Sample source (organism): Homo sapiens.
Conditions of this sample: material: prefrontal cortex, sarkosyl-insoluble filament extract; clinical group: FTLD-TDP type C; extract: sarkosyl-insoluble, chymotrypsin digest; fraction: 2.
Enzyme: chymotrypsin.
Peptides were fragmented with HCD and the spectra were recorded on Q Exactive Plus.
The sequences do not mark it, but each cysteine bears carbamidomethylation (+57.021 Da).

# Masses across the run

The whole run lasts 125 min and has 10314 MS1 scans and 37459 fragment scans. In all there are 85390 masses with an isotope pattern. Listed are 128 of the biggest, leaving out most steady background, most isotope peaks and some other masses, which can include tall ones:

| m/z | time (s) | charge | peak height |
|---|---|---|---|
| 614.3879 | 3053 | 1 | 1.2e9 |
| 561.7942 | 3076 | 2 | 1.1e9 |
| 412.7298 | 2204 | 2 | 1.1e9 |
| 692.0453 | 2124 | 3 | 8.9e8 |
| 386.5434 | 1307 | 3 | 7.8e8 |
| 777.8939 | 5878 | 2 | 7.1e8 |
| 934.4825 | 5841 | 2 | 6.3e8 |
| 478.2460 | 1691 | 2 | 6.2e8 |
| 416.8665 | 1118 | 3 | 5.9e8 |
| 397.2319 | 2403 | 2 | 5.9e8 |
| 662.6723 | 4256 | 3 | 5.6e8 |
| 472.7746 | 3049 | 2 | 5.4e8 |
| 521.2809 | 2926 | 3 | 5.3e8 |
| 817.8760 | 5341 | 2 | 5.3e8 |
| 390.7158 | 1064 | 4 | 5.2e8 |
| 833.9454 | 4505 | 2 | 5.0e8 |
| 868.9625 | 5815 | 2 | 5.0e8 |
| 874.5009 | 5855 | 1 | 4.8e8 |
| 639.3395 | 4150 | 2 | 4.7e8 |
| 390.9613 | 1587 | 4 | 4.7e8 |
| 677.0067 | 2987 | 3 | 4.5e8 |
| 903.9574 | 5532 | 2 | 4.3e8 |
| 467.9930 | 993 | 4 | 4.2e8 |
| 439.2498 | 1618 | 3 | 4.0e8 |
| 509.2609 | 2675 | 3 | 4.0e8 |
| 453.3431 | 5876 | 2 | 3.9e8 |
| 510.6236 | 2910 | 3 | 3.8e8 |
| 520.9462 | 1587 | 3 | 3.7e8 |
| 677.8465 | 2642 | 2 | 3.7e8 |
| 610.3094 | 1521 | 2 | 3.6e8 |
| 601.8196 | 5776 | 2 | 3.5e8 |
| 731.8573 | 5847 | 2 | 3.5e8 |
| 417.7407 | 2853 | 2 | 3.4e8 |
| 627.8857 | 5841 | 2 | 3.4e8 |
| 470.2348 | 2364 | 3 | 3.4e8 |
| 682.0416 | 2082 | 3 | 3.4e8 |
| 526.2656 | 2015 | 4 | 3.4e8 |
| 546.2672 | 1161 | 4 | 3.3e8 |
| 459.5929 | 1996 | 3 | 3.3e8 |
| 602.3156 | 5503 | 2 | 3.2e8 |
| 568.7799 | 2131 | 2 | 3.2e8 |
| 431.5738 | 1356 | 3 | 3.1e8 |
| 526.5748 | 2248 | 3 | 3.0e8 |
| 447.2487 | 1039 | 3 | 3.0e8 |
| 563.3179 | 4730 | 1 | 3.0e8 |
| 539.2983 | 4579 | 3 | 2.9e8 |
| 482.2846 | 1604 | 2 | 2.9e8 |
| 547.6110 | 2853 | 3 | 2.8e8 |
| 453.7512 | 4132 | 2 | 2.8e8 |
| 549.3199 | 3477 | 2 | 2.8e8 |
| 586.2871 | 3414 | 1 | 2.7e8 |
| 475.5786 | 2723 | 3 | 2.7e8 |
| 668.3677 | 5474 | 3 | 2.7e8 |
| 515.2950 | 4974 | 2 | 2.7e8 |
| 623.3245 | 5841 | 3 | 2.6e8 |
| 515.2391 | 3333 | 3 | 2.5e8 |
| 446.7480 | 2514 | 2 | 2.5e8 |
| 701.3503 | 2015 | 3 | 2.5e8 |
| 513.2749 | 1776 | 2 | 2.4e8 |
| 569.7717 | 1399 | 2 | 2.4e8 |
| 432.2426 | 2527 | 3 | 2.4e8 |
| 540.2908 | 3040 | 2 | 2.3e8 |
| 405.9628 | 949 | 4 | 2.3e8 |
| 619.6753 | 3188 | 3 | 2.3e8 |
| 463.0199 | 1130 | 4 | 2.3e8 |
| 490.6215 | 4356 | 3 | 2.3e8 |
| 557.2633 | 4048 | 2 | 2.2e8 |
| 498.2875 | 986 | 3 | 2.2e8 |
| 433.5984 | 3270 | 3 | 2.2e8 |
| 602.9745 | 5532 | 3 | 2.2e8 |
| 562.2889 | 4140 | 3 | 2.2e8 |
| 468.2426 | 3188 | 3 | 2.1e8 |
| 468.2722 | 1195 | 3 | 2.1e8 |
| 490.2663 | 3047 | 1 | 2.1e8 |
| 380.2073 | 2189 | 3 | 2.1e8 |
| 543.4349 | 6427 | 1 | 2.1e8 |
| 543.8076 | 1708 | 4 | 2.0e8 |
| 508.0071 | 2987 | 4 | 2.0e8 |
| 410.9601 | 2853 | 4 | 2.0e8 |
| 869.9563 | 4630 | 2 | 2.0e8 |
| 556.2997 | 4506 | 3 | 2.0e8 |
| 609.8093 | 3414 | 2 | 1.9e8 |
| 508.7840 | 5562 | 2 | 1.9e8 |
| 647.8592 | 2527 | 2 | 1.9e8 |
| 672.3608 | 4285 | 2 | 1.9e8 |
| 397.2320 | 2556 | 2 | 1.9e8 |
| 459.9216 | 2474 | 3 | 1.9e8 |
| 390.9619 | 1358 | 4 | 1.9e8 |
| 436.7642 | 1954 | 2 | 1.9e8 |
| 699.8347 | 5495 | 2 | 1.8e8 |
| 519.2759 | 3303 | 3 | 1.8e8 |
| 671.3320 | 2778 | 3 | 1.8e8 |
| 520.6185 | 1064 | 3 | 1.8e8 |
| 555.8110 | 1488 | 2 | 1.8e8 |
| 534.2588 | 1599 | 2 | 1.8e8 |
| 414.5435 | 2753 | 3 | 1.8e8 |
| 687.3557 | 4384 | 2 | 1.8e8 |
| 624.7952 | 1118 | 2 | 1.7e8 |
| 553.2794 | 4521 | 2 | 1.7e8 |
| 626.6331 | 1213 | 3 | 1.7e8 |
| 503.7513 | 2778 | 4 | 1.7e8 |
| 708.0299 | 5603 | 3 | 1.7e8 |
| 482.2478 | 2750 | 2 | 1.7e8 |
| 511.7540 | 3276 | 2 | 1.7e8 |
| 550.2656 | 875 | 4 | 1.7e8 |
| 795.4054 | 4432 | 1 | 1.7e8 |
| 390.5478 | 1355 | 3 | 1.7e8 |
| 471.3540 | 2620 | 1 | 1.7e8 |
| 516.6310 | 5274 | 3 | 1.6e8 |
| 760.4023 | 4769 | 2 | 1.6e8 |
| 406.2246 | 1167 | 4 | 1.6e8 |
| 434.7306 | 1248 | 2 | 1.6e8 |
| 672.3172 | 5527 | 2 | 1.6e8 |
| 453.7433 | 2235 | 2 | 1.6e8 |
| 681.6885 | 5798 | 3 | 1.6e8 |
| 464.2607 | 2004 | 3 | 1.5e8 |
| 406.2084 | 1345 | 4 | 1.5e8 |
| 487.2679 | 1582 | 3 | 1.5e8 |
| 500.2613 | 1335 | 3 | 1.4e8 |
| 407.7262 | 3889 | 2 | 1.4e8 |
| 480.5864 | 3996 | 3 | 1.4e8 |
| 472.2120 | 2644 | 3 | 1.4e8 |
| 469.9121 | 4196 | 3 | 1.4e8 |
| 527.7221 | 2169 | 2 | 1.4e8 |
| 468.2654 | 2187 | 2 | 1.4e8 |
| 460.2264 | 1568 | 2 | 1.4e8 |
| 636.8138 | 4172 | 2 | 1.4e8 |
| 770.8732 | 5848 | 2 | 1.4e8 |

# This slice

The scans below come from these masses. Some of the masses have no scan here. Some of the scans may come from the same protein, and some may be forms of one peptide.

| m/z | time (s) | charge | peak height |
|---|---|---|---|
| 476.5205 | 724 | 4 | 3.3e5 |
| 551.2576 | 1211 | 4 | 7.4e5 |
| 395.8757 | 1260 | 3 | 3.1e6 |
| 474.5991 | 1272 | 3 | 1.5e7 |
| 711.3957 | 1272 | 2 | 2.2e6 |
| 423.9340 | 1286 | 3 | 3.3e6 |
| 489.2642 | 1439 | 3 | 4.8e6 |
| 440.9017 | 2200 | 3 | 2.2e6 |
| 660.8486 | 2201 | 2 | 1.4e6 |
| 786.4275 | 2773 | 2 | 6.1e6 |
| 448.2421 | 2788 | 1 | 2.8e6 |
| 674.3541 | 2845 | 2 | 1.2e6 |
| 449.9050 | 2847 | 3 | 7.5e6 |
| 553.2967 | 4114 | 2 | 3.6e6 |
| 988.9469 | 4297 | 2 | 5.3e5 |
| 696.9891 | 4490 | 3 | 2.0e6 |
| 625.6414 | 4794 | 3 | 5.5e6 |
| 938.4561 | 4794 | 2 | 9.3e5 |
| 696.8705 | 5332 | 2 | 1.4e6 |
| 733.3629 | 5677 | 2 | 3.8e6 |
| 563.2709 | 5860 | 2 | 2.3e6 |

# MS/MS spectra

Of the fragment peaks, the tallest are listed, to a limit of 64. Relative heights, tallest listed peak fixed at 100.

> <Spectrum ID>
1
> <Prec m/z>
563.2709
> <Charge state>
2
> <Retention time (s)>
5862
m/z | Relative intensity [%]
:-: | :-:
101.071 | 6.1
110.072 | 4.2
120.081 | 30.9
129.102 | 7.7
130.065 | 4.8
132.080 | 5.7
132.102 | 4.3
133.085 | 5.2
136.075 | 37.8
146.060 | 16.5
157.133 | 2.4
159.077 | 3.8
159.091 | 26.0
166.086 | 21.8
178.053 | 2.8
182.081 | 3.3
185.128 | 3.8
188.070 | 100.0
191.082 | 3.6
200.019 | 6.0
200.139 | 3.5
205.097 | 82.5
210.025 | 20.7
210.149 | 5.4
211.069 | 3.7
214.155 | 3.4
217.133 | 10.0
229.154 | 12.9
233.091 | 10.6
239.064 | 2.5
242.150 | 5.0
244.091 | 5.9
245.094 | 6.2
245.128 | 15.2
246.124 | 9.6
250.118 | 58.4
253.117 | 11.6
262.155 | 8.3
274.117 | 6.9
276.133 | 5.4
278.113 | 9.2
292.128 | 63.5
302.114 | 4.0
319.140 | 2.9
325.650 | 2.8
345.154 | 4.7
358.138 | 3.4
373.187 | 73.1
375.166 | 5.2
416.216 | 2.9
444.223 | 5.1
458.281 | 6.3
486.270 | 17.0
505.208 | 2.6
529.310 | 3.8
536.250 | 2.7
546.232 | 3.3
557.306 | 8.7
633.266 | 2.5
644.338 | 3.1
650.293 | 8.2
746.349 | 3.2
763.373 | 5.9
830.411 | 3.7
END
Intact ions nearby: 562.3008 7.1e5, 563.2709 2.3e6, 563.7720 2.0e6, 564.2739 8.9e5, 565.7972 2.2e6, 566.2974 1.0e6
Match: NYPFQIASW (prob. 99%)
Protein: 4-trimethylaminobutyraldehyde dehydrogenase (ALDH9A1, P49189)
Fragment annotation: y1 +W 205.097; y2 +S 292.128; b2 +NY 278.113; b3 +P 375.166; b5 +FQ 650.293; b6 +I 763.373; y2-H2O 274.117; y3-H2O 345.154; y7-H2O 830.411; b3-NH3 358.138; b4-NH3 505.208; b5-NH3 633.266; b6-NH3 746.349; a2 250.118; internal-IA-CO 157.133; internal-AS 159.077; internal-IA 185.128; internal-QI-CO 214.155; internal-PF-CO 217.133; internal-QI 242.150; internal-PF 245.128; internal-FQ 276.133; internal-PFQ 373.187; internal-PFQI 486.270; internal-YPFQ 536.250; internal-PFQIA 557.306; internal-PFQIAS 644.338; imm. Q 101.071; imm. F 120.081; imm. Y 136.075; imm. W 159.091

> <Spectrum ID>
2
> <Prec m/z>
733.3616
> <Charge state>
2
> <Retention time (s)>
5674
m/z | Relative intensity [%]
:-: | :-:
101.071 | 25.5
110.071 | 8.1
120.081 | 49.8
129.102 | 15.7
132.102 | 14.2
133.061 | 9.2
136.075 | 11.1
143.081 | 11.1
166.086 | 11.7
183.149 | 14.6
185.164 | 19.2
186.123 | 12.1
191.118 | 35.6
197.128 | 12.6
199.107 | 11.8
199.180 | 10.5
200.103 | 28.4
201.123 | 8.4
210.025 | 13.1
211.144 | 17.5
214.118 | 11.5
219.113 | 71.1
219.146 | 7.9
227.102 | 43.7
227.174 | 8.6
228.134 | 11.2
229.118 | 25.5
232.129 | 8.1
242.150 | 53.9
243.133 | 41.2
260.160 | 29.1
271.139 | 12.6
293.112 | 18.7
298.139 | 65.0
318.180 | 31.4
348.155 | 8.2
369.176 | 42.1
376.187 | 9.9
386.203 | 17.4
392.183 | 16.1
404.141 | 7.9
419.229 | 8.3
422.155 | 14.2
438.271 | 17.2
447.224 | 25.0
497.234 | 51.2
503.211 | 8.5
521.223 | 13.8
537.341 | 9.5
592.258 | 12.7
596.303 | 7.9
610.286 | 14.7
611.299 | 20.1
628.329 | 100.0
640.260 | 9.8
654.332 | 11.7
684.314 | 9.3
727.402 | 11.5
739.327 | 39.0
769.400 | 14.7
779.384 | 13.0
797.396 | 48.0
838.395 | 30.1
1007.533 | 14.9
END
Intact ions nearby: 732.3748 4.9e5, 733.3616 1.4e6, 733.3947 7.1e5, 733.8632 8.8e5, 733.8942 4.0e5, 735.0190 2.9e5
Match: AFVEYEVPEAAQL (prob. 99%)
Protein: Poly(U)-binding-splicing factor PUF60 (PUF60, Q9UHX1)
Fragment annotation: y1 +L 132.102; y2 +Q 260.160; y6 628.329; y7 +V 727.402; b2 +AF 219.113; b3 +V 318.180; b4 +E 447.224; b5 +Y 610.286; b6 +E 739.327; b7 +V 838.395; y2-H2O 242.150; y2-NH3 243.133; y6-NH3 611.299; a2 191.118; a4 419.229; internal-AAQ 271.139; internal-PEA 298.139; internal-PEAA 369.176; internal-FVE 376.187; internal-VEY 392.183; internal-EYE-H2O 404.141; internal-EYE 422.155; internal-PEAAQ 497.234; internal-VEYE 521.223; imm. Q 101.071; imm. F 120.081; imm. Y 136.075

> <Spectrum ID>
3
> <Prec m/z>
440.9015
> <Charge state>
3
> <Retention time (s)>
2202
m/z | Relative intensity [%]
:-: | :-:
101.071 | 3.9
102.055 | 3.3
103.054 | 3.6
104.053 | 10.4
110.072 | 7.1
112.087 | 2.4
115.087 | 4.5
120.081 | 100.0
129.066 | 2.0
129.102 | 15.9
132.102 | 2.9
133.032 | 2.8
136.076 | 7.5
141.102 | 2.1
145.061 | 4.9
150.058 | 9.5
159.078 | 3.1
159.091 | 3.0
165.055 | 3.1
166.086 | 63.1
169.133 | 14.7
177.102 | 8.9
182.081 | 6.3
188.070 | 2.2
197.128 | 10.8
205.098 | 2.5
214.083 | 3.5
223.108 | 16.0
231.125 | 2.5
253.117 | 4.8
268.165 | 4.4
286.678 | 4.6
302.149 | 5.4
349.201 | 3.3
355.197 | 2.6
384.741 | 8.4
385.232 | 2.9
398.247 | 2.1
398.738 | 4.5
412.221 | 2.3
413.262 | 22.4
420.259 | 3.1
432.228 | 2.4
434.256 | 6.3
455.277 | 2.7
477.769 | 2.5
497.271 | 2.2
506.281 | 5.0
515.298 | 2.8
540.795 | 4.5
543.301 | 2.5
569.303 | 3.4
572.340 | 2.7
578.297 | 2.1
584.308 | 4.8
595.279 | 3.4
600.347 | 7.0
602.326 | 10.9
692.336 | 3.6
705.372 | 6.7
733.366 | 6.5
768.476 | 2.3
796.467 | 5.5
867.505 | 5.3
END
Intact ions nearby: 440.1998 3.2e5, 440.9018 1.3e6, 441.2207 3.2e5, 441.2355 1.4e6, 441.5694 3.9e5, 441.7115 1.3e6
Match: SKREVPVASGSGF (prob. 99%)
Protein: Serine protease HTRA1 (HTRA1, Q92743)
Fragment annotation: y1 +F 166.086; y2 +G 223.108; b5 600.347; b6(2+) +P 349.201; b7 +V 796.467; b7(2+) 398.738; b8 +A 867.505; b8(2+) 434.256; b9(2+) +S 477.769; b10(2+) +G 506.281; y2-H2O 205.098; b11-H2O(2+) 540.795; b12-H2O(2+) 569.303; a7 768.476; internal-SG 145.061; internal-VP-CO 169.133; internal-VP 197.128; internal-PVA 268.165; internal-PVAS 355.197; internal-PVASG 412.221; imm. E 102.055; imm. R-NH3 112.087; imm. F 120.081

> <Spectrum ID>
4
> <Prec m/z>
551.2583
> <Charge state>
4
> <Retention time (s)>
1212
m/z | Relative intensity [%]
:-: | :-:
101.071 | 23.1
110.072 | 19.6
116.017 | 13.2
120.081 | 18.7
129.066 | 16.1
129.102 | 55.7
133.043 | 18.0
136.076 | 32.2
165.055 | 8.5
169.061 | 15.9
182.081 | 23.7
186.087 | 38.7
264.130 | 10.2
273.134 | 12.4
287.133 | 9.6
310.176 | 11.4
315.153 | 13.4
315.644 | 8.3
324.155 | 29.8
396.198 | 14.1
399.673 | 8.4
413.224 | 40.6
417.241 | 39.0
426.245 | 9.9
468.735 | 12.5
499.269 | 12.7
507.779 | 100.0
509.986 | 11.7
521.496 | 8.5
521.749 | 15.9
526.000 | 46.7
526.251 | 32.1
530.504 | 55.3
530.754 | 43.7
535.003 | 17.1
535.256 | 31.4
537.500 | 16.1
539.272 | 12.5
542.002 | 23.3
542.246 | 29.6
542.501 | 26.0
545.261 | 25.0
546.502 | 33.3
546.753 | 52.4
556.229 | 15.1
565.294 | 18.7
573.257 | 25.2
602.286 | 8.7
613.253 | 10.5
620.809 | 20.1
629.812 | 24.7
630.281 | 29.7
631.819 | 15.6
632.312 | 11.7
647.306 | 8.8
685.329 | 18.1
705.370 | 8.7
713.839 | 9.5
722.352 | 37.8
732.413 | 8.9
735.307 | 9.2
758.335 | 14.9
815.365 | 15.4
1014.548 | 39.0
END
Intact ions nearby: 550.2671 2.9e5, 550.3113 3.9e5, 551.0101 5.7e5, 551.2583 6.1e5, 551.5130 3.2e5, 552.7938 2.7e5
Match: QRGACGQGQEDPNSLRHKY at M+1 (prob. 70%); or QRGACGQGQ(deam)EDPNSLRHKY (prob. 10%); or QRGACGQ(deam)GQEDPNSLRHKY (prob. 5%)
A deamidated peptide is hard to tell from a heavier isotope of the unmodified one.
Protein: Serine protease HTRA1 (HTRA1, Q92743)
Fragment annotation for the leading candidate: y1 +Y 182.081; y2 +K 310.176; y8 1014.548; y8(2+) 507.779; y9(2+) +D 565.294; y10(2+) +E 629.812; y12(2+) +GQ 722.352; b4 413.224; b5 +C 573.257; b5(2+) 287.133; b6 +G 630.281; b6(2+) 315.644; b7 +Q 758.335; b8 +G 815.365; y8-NH3(2+) 499.269; y10-H2O(2+) 620.809; y11-NH3(2+) 685.329; y12-NH3(2+) 713.839; b4-NH3 396.198; b5-NH3 556.229; b6-NH3 613.253; b8-NH3(2+) 399.673; a1 101.071; a5 545.261; a6 602.286; p-H2O(4+) 546.502; p-NH3(4+) 546.753; internal-GA 129.066; internal-GQ 186.087; imm. H 110.072; imm. C(cam) 133.043; imm. Y 136.076

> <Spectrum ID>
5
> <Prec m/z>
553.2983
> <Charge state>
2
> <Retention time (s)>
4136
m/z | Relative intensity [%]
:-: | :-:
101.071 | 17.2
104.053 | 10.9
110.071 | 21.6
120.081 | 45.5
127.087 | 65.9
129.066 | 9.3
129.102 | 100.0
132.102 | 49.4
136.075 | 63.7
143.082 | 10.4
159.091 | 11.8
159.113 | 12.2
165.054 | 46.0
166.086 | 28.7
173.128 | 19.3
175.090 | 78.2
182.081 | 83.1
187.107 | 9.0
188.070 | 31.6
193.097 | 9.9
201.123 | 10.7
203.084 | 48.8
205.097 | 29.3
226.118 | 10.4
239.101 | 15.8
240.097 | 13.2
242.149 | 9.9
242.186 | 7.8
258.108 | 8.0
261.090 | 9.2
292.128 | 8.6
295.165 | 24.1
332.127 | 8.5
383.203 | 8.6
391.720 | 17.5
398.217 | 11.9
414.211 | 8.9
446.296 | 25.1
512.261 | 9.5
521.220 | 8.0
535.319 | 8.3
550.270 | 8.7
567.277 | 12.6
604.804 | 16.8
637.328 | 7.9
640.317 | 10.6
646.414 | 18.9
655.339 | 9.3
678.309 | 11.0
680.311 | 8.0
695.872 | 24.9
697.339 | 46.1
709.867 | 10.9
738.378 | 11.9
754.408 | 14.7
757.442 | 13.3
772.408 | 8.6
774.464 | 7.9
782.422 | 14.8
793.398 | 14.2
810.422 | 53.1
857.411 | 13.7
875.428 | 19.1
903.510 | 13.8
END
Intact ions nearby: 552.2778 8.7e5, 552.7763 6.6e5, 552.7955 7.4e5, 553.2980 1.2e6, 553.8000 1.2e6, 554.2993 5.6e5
Match: AMEQSIKSVL (prob. 99%)
Protein: Poly(U)-binding-splicing factor PUF60 (PUF60, Q9UHX1)
Fragment annotation: y1 +L 132.102; y4 +KSV 446.296; y6 +SI 646.414; y7 +Q 774.464; y8 +E 903.510; b2 +AM 203.084; b3 +E 332.127; b8 875.428; y7-NH3 757.442; b8-H2O 857.411; a2 175.090; imm. Q 101.071; imm. M 104.053

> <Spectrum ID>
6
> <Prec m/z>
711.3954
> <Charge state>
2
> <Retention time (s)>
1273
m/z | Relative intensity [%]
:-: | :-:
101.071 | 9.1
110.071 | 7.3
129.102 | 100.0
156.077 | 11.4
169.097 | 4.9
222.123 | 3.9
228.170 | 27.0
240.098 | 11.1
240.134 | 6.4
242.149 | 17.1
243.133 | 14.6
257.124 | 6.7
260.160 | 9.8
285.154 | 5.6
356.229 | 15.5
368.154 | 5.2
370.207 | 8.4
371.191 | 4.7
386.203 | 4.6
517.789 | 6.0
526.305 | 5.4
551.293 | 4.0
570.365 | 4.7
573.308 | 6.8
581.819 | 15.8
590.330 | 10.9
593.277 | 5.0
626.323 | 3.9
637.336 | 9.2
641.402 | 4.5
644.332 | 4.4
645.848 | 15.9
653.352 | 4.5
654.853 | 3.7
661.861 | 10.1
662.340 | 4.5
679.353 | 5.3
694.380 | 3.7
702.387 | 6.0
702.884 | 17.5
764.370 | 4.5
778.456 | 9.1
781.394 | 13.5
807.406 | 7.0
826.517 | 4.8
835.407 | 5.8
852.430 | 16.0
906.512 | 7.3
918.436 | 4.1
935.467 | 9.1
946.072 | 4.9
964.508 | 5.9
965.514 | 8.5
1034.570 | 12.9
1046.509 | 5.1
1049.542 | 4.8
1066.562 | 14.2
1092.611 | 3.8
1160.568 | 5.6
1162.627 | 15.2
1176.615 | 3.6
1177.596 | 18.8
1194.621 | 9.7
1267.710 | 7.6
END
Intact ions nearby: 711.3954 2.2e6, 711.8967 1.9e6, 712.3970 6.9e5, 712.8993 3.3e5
Match: VKQTIAHQQQQL (prob. 99%)
Protein: Poly(U)-binding-splicing factor PUF60 (PUF60, Q9UHX1)
Fragment annotation: y2 +QL 260.160; y5 +QQQ 644.332; y6 +H 781.394; y7 +A 852.430; y8 +I 965.514; y9 +T 1066.562; y10 +Q 1194.621; y11(2+) +K 661.861; b2 +VK 228.170; b3 +Q 356.229; b5 +TI 570.365; b6 +A 641.402; b7 +H 778.456; b8 +Q 906.512; b9 +Q 1034.570; b9(2+) 517.789; b10 +Q 1162.627; b10(2+) 581.819; b11(2+) +Q 645.848; y2-H2O 242.149; y2-NH3 243.133; y3-H2O 370.207; y3-NH3 371.191; y6-NH3 764.370; y7-NH3 835.407; y9-NH3 1049.542; y10-H2O 1176.615; y10-NH3 1177.596; y11-NH3(2+) 653.352; b10-NH3(2+) 573.308; b11-NH3(2+) 637.336; p-H2O(2+) 702.387; p-NH3(2+) 702.884; internal-QQ 257.124; imm. Q 101.071; imm. H 110.071

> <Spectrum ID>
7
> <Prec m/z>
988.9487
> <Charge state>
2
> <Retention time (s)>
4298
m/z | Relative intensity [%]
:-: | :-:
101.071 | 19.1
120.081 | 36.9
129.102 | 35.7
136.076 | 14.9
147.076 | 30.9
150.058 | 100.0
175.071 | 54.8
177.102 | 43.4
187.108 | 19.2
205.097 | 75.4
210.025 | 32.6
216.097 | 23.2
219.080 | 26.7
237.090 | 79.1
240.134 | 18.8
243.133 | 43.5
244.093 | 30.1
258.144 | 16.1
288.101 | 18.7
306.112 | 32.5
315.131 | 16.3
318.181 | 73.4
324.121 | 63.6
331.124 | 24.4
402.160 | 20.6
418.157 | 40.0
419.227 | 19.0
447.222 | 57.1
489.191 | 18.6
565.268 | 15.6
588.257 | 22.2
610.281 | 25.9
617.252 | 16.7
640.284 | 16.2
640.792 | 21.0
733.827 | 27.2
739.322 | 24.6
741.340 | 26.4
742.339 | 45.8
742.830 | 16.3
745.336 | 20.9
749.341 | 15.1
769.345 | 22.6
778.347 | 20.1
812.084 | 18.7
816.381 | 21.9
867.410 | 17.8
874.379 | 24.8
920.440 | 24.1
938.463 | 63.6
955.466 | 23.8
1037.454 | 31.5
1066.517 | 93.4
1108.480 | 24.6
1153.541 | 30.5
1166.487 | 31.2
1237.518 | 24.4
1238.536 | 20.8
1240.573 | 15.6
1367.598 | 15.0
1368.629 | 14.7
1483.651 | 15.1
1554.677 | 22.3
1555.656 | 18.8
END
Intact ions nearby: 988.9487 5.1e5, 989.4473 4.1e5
Match: GFIEYEKAQSSQDAVSSM (prob. 99%)
Protein: Poly(U)-binding-splicing factor PUF60 (PUF60, Q9UHX1)
Fragment annotation: y1 +M 150.058; y2 +S 237.090; y3 +S 324.121; y12 1238.536; y13 +E 1367.598; b2 +GF 205.097; b3 +I 318.181; b4 +E 447.222; b5 +Y 610.281; b6 +E 739.322; b7 +K 867.410; b8 +A 938.463; b9 +Q 1066.517; b10 +S 1153.541; b11 +S 1240.573; b12 +Q 1368.629; b13 +D 1483.651; b13(2+) 742.339; b14 +A 1554.677; y2-H2O 219.080; y3-H2O 306.112; b8-H2O 920.440; b13-NH3(2+) 733.827; b14-NH3(2+) 769.345; a2 177.102; a4 419.227; internal-SS-CO 147.076; internal-SS 175.071; internal-VS 187.108; internal-QS 216.097; internal-EK-H2O 240.134; internal-IE 243.133; internal-QD 244.093; internal-EK 258.144; internal-QDA 315.131; internal-SQD 331.124; internal-SQDA 402.160; internal-SSQD 418.157; imm. Q 101.071; imm. F 120.081; imm. Y 136.076

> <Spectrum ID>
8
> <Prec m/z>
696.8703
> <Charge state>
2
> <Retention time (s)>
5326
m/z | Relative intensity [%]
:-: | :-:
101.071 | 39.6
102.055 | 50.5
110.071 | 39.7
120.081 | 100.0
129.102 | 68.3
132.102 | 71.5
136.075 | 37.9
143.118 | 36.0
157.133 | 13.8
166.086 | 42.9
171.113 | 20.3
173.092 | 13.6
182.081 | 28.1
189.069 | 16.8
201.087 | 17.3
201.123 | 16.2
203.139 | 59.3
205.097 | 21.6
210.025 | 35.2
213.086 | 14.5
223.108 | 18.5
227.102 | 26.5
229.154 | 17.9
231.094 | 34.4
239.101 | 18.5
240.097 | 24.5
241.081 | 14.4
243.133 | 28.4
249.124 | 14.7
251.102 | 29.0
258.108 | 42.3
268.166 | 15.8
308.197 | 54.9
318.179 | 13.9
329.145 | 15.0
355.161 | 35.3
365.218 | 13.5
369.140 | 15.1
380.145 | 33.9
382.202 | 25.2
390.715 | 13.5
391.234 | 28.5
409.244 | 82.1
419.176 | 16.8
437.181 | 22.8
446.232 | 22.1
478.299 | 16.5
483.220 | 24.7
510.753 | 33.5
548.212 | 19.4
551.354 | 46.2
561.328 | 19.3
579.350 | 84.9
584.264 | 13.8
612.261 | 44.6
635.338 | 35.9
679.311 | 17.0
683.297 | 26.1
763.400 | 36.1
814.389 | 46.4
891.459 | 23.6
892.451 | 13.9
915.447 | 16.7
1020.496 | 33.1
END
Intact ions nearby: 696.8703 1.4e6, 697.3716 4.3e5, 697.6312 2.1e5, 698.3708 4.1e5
Match: GLPPLTPEQQEAL (prob. 99%)
Protein: Poly(U)-binding-splicing factor PUF60 (PUF60, Q9UHX1)
Fragment annotation: y1 +L 132.102; y2 +A 203.139; y7 814.389; y8 +T 915.447; b2 +GL 171.113; b3 +P 268.166; b4 +P 365.218; b5 +L 478.299; b6 +T 579.350; a2 143.118; a6 551.354; imm. Q 101.071; imm. E 102.055

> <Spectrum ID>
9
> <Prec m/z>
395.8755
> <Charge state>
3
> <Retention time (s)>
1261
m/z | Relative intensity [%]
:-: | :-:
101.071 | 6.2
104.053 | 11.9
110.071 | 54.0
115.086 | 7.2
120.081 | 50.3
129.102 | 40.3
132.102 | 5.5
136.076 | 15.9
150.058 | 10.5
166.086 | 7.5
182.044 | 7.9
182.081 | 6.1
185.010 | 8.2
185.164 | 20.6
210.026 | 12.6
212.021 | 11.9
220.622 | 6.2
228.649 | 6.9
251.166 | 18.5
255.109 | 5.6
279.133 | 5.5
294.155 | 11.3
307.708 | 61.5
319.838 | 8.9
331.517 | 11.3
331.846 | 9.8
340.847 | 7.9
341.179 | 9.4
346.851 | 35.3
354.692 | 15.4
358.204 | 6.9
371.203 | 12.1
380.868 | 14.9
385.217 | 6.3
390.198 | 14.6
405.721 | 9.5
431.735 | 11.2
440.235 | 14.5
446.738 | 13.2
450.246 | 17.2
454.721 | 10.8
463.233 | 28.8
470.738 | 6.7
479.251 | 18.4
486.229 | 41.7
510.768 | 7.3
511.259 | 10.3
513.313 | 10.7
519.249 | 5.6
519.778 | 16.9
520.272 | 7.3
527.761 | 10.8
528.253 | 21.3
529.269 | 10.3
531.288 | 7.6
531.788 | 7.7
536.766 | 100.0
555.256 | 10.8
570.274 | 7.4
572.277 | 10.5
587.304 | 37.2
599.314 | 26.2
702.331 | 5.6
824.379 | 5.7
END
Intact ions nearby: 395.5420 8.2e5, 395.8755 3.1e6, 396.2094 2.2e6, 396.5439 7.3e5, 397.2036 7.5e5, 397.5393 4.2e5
Match: LDRVDHRQF (prob. 99%)
Protein: Craniofacial development protein 1 (CFDP1, Q9UEE9)
Fragment annotation: y1 +F 166.086; y3 +RQ 450.246; y4 +H 587.304; y4(2+) 294.155; y5 +D 702.331; y7(2+) +RV 479.251; y7(3+) 319.838; y8(2+) +D 536.766; b3 +LDR 385.217; b5 +VD 599.314; b7(2+) +HR 446.738; b8(2+) +Q 510.768; y4-NH3 570.274; y7-NH3(2+) 470.738; y8-H2O(2+) 527.761; y8-NH3(2+) 528.253; p-NH3(3+) 390.198; internal-DRV 371.203; internal-DRVD 486.229; imm. Q 101.071; imm. H 110.071; imm. F 120.081

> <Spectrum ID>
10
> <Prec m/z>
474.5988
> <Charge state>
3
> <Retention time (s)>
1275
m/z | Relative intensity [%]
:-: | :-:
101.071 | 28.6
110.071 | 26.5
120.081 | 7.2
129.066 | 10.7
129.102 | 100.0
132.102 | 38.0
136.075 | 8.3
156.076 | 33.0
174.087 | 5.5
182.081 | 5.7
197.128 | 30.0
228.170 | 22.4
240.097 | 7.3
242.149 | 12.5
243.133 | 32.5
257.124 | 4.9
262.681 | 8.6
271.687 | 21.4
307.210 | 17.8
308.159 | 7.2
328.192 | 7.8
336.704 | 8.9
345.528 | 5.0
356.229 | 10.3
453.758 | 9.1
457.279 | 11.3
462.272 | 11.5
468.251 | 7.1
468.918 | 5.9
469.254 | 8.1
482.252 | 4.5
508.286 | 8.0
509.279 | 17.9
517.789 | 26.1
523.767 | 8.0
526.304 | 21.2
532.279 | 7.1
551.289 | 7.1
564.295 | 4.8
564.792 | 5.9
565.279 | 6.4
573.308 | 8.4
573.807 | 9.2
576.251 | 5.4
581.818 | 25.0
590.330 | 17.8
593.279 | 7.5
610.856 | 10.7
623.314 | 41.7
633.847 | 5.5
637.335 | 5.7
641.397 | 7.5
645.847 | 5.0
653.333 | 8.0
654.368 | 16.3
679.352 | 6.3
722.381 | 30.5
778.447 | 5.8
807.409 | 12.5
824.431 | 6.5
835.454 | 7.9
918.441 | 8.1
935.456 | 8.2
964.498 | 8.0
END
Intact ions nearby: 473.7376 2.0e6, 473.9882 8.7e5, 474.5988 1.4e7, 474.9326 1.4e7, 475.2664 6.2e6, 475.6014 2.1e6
Same neutral mass as scan 6, in a different charge state and at about the same time. The peaks in common include that scan's b2, b3, b6, b7, b9(2+), b10(2+) and b11(2+).
Match: VKQTIAHQQQQL (prob. 99%)
Protein: Poly(U)-binding-splicing factor PUF60 (PUF60, Q9UHX1)
Fragment annotation: y1 +L 132.102; b2 +VK 228.170; b3 +Q 356.229; b4 +T 457.279; b6 +IA 641.397; b7 +H 778.447; b8(2+) +Q 453.758; b9(2+) +Q 517.789; b10(2+) +Q 581.818; b11(2+) +Q 645.847; y2-H2O 242.149; y2-NH3 243.133; b9-NH3(2+) 509.279; b10-NH3(2+) 573.308; b11-NH3(2+) 637.335; p-NH3(3+) 468.918; imm. Q 101.071; imm. H 110.071; p-NH3(3+)+i 469.254; b10-NH3(2+)+i 573.807

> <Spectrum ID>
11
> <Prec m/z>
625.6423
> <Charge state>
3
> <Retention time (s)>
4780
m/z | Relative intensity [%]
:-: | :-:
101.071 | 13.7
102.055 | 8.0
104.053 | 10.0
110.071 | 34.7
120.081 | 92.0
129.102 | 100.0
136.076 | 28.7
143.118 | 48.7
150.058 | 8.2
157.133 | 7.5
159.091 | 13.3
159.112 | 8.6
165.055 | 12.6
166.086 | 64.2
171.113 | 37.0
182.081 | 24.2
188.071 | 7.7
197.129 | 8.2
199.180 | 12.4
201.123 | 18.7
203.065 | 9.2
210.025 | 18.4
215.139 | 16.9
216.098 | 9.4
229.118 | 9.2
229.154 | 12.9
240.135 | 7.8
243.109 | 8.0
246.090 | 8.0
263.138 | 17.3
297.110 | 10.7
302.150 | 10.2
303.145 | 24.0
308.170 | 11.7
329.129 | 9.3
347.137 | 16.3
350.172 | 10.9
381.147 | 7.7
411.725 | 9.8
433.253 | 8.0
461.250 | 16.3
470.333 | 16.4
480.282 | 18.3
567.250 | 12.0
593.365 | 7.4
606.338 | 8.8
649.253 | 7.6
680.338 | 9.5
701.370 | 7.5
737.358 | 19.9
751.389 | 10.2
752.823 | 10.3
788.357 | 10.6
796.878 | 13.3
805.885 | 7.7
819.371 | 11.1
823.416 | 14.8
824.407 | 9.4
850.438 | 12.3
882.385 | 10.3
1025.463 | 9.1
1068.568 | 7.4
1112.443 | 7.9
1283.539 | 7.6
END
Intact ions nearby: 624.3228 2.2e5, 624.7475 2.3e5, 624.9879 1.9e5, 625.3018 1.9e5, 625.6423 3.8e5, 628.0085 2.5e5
Match: VASVHQDLSDDDIKSVF (prob. 99%)
Protein: Poly(U)-binding-splicing factor PUF60 (PUF60, Q9UHX1)
Fragment annotation: y1 +F 166.086; y4 +KSV 480.282; y5 +I 593.365; y7 +DD 823.416; b2 +VA 171.113; b7 737.358; b8 +L 850.438; b15(2+) 805.885; b3-H2O 240.135; b15-H2O(2+) 796.878; a2 143.118; imm. Q 101.071; imm. H 110.071; imm. F 120.081

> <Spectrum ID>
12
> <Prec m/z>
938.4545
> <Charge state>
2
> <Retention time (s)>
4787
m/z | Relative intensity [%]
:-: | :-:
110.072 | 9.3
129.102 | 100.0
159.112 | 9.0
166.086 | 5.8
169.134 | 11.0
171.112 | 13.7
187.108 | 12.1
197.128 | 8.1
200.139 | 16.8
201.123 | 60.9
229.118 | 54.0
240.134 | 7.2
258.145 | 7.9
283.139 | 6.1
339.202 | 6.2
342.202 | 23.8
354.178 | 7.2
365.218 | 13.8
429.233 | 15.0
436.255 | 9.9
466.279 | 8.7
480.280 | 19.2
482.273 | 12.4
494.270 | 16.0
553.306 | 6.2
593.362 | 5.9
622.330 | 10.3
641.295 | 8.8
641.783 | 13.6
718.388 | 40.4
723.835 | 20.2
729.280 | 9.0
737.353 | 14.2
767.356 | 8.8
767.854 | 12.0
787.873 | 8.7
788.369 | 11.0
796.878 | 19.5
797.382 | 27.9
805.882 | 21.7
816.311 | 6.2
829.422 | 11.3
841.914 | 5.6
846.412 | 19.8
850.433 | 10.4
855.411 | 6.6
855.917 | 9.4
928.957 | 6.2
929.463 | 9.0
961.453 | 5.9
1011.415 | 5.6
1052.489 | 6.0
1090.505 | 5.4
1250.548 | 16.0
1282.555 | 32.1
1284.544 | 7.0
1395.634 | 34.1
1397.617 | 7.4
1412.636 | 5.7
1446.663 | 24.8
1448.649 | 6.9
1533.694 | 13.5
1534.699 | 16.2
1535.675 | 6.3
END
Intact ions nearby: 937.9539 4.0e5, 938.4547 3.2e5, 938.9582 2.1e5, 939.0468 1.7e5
Match: VASVHQDLSDDDIKSVF at M+1 (prob. 90%)
Protein: Poly(U)-binding-splicing factor PUF60 (PUF60, Q9UHX1)
Fragment annotation: y1 +F 166.086; y4 +KSV 480.280; y5 +I 593.362; b2 +VA 171.112; b3 +S 258.145; b5 +VH 494.270; b6 +Q 622.330; b7 +D 737.353; b8 +L 850.433; b10 +SD 1052.489; b12 +DD 1282.555; b12(2+) 641.783; b13 +I 1395.634; b15(2+) +KS 805.882; b16(2+) +V 855.411; b3-H2O 240.134; b4-H2O 339.202; b15-H2O(2+) 796.878; b15-NH3(2+) 797.382; b16-H2O(2+) 846.412; a5 466.279; p-H2O(2+) 928.957; p-NH3(2+) 929.463; imm. H 110.072; b16(2+)+i 855.917

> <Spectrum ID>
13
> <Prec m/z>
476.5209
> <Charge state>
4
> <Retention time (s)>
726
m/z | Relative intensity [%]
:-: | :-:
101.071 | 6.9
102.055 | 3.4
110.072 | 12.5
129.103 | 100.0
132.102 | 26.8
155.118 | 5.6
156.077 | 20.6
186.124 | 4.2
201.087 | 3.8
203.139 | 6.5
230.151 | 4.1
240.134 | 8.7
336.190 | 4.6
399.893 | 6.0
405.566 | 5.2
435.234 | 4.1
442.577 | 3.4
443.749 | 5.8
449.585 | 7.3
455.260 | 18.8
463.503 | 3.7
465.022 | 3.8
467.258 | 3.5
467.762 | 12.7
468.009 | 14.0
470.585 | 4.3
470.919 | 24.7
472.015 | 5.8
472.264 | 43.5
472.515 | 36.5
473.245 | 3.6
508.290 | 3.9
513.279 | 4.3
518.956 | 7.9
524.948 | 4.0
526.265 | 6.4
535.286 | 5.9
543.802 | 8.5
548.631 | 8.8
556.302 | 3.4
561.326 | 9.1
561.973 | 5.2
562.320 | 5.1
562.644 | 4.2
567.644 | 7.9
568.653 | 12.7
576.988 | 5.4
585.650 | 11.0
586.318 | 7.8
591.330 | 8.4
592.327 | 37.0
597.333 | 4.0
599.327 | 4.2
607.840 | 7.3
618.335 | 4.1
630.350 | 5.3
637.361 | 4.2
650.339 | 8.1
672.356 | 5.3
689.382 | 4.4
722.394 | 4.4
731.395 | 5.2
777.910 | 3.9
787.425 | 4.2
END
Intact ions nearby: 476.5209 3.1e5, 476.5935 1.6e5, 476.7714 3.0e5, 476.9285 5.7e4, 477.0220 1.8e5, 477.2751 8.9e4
Match: KAGGKSTKQAEKQTKEAL (prob. 99%)
Protein: ATP-binding cassette sub-family F member 1 (ABCF1, Q8NE71)
Fragment annotation: y1 +L 132.102; y2 +A 203.139; y5 +TKE 561.326; y6 +Q 689.382; y11(2+) 637.361; y13(2+) +ST 731.395; y16(3+) +GGK 568.653; y17(3+) +A 592.327; b7 630.350; b11(2+) 543.802; b12(2+) +K 607.840; b12(3+) 405.566; b14(2+) +QT 722.394; b16(3+) +KE 567.644; b17(3+) +A 591.330; y6-NH3 672.356; y6-H2O(2+) 336.190; b3-NH3 240.134; b11-NH3(2+) 535.286; b12-NH3(2+) 599.327; p-H2O(4+) 472.015; p-NH3(4+) 472.264; imm. Q 101.071; imm. E 102.055; p-NH3(4+)+i 472.515

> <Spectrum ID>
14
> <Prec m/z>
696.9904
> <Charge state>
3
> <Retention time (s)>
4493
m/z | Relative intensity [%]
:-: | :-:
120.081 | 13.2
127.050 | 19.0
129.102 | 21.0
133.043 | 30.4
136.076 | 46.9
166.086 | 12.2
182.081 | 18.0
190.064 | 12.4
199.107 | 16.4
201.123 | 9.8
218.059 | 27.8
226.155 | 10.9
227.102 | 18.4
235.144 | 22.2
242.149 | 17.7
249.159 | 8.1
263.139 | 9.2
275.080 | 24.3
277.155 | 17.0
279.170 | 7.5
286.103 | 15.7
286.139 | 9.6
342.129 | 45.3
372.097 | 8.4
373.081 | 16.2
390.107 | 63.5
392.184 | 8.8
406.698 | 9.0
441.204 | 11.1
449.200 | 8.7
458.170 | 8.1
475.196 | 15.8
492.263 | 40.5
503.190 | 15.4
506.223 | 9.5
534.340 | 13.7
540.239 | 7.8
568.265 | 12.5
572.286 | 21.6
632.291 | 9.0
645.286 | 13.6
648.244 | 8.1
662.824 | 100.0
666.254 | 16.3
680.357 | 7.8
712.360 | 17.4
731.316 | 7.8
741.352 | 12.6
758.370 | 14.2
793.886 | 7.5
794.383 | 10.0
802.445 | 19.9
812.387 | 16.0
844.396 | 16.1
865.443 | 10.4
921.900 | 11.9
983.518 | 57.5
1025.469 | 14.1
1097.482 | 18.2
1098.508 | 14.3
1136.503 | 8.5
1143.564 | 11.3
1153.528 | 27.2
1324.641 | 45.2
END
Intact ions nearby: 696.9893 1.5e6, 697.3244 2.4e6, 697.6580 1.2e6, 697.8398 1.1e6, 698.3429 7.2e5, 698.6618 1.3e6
Match: CGGDIYVPEDPKLKDGYY (prob. 99%)
Protein: 4-trimethylaminobutyraldehyde dehydrogenase (ALDH9A1, P49189)
Fragment annotation: y1 +Y 182.081; y5 645.286; y6 +L 758.370; y8 +PK 983.518; y8(2+) 492.263; y11 +PED 1324.641; y11(2+) 662.824; y12(2+) +V 712.360; y13(2+) +Y 793.886; b2 +CG 218.059; b3 +G 275.080; b4 +D 390.107; b5 +I 503.190; b6 +Y 666.254; b15(2+) 844.396; b4-H2O 372.097; b6-H2O 648.244; a1 133.043; a2 190.064; a5 475.196; internal-PE-CO 199.107; internal-PK 226.155; internal-PE 227.102; internal-YV-CO 235.144; internal-IY-CO 249.159; internal-YV 263.139; internal-IY 277.155; internal-GDI 286.139; internal-PED 342.129; internal-DIY 392.184; internal-GDIY 449.200; internal-PEDPKL 680.357; imm. Y 136.076; y13(2+)+i 794.383
Probable second peptide in the scan: IQQCTDDVRLF/2 at m/z 697.84, with y1 166.086; b2 242.149; y2 279.170; y4 534.340; y7 865.443; y8 1025.469; y9 1153.528

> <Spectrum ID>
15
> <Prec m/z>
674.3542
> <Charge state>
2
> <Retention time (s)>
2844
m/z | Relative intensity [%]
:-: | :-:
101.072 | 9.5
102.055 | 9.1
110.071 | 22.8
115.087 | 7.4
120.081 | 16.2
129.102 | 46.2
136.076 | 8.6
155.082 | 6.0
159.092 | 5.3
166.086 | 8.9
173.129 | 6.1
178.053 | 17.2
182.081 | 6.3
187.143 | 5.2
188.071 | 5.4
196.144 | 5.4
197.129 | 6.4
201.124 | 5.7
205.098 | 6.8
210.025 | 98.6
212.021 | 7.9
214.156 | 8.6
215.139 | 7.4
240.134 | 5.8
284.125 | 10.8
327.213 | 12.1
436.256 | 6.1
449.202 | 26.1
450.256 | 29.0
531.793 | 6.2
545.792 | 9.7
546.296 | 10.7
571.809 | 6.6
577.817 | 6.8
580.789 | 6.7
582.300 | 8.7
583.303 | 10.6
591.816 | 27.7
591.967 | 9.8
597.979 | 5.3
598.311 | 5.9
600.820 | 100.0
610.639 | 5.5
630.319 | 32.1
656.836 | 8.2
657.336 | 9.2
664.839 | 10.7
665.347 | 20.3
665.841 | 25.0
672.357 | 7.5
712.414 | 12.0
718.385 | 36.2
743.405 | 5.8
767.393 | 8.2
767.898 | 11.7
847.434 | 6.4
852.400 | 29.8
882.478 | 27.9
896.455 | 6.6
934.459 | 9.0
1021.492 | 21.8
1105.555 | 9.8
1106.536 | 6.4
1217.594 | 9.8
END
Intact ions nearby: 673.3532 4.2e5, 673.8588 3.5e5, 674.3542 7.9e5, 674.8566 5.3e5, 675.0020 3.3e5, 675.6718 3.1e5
Match: LGRSSELRPGEF (prob. 99%)
Protein: Serine protease HTRA1 (HTRA1, Q92743)
Fragment annotation: y1 +F 166.086; y4 +PGE 449.202; y6 +LR 718.385; y7 +E 847.434; y8 +S 934.459; y9 +S 1021.492; b3 +LGR 327.213; b6 +SSE 630.319; b7 +L 743.405; b8(2+) +R 450.256; b11(2+) +PGE 591.816; y10-NH3(2+) 580.789; y11-NH3 1217.594; b8-NH3 882.478; b11-NH3(2+) 583.303; p-H2O(2+) 665.347; p-NH3(2+) 665.841; internal-PGE 284.125; imm. E 102.055; imm. F 120.081

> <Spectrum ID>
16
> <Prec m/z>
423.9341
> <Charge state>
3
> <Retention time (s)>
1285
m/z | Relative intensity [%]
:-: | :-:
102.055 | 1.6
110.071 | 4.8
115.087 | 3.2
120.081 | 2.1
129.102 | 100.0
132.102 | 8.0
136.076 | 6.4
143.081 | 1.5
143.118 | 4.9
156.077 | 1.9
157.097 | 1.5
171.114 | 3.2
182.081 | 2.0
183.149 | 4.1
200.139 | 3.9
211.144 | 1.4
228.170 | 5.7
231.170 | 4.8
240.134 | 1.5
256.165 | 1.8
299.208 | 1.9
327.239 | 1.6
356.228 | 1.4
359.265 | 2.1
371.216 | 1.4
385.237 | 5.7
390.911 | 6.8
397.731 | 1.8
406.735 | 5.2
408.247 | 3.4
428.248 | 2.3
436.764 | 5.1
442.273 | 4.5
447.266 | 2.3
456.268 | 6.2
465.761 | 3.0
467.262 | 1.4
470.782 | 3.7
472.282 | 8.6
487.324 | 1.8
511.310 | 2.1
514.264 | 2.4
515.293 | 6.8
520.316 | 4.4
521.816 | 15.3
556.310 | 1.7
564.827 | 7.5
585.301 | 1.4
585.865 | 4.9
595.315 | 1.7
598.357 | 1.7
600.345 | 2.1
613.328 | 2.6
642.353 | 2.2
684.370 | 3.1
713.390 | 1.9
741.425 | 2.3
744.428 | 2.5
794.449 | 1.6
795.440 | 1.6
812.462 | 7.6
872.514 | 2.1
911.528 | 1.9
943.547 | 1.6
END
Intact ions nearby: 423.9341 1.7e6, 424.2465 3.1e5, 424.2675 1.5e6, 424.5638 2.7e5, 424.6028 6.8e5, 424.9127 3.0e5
Match: VKVAKEQGAKVL (prob. 99%)
Protein: 4-trimethylaminobutyraldehyde dehydrogenase (ALDH9A1, P49189)
Fragment annotation: y1 +L 132.102; y2 +V 231.170; y3 +K 359.265; y5 +GA 487.324; y7 +EQ 744.428; y8 +K 872.514; y8(2+) 436.764; y9(2+) +A 472.282; y10(2+) +V 521.816; y11(2+) +K 585.865; y11(3+) 390.911; b2 +VK 228.170; b3 +V 327.239; b9 911.528; b9(2+) 456.268; b10(2+) +K 520.316; y6-NH3 598.357; y8-NH3(2+) 428.248; b2-NH3 211.144; b9-H2O(2+) 447.266; b10-H2O(2+) 511.310; internal-KVA 299.208; internal-GAKV 356.228; imm. E 102.055

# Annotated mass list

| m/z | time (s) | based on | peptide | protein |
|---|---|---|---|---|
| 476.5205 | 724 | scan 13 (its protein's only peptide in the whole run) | KAGGKSTKQAEKQTKEAL | ABCF1 (rests on one peptide) |
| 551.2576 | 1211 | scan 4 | QRGACGQGQEDPNSLRHKY at M+1 (uncertain) | HTRA1 |
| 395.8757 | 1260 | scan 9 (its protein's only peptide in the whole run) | LDRVDHRQF | CFDP1 (rests on one peptide) |
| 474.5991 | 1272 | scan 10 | VKQTIAHQQQQL | PUF60 |
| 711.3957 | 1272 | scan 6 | VKQTIAHQQQQL | PUF60 |
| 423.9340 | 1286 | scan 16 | VKVAKEQGAKVL | ALDH9A1 |
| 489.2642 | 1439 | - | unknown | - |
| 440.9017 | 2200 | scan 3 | SKREVPVASGSGF | HTRA1 |
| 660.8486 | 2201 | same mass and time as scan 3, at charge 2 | SKREVPVASGSGF | HTRA1 |
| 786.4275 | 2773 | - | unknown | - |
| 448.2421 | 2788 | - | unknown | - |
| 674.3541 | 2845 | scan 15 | LGRSSELRPGEF | HTRA1 |
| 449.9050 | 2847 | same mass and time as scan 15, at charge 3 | LGRSSELRPGEF | HTRA1 |
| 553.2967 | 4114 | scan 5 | AMEQSIKSVL | PUF60 |
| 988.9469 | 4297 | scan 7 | GFIEYEKAQSSQDAVSSM | PUF60 |
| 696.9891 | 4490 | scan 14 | CGGDIYVPEDPKLKDGYY | ALDH9A1 |
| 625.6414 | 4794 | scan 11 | VASVHQDLSDDDIKSVF | PUF60 |
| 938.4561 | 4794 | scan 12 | VASVHQDLSDDDIKSVF at M+1 | PUF60 |
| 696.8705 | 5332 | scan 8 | GLPPLTPEQQEAL | PUF60 |
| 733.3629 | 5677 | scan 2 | AFVEYEVPEAAQL | PUF60 |
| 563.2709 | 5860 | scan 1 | NYPFQIASW | ALDH9A1 |

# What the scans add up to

- Scans 1, 14 and 16: 3 peptides of 4-trimethylaminobutyraldehyde dehydrogenase (ALDH9A1, P49189). These scans cover residues 157-165 and 343-372 of its 494 residues.
- Scans 2, 5, 6, 7, 8, 10, 11 and 12: 6 peptides of Poly(U)-binding-splicing factor PUF60 (PUF60, Q9UHX1). These scans cover residues 55-67, 74-95, 173-185, 230-246 and 270-287 of its 559 residues.
- Scans 3, 4 and 15: 3 peptides of Serine protease HTRA1 (HTRA1, Q92743). These scans cover residues 151-169, 195-207 and 267-278 of its 480 residues.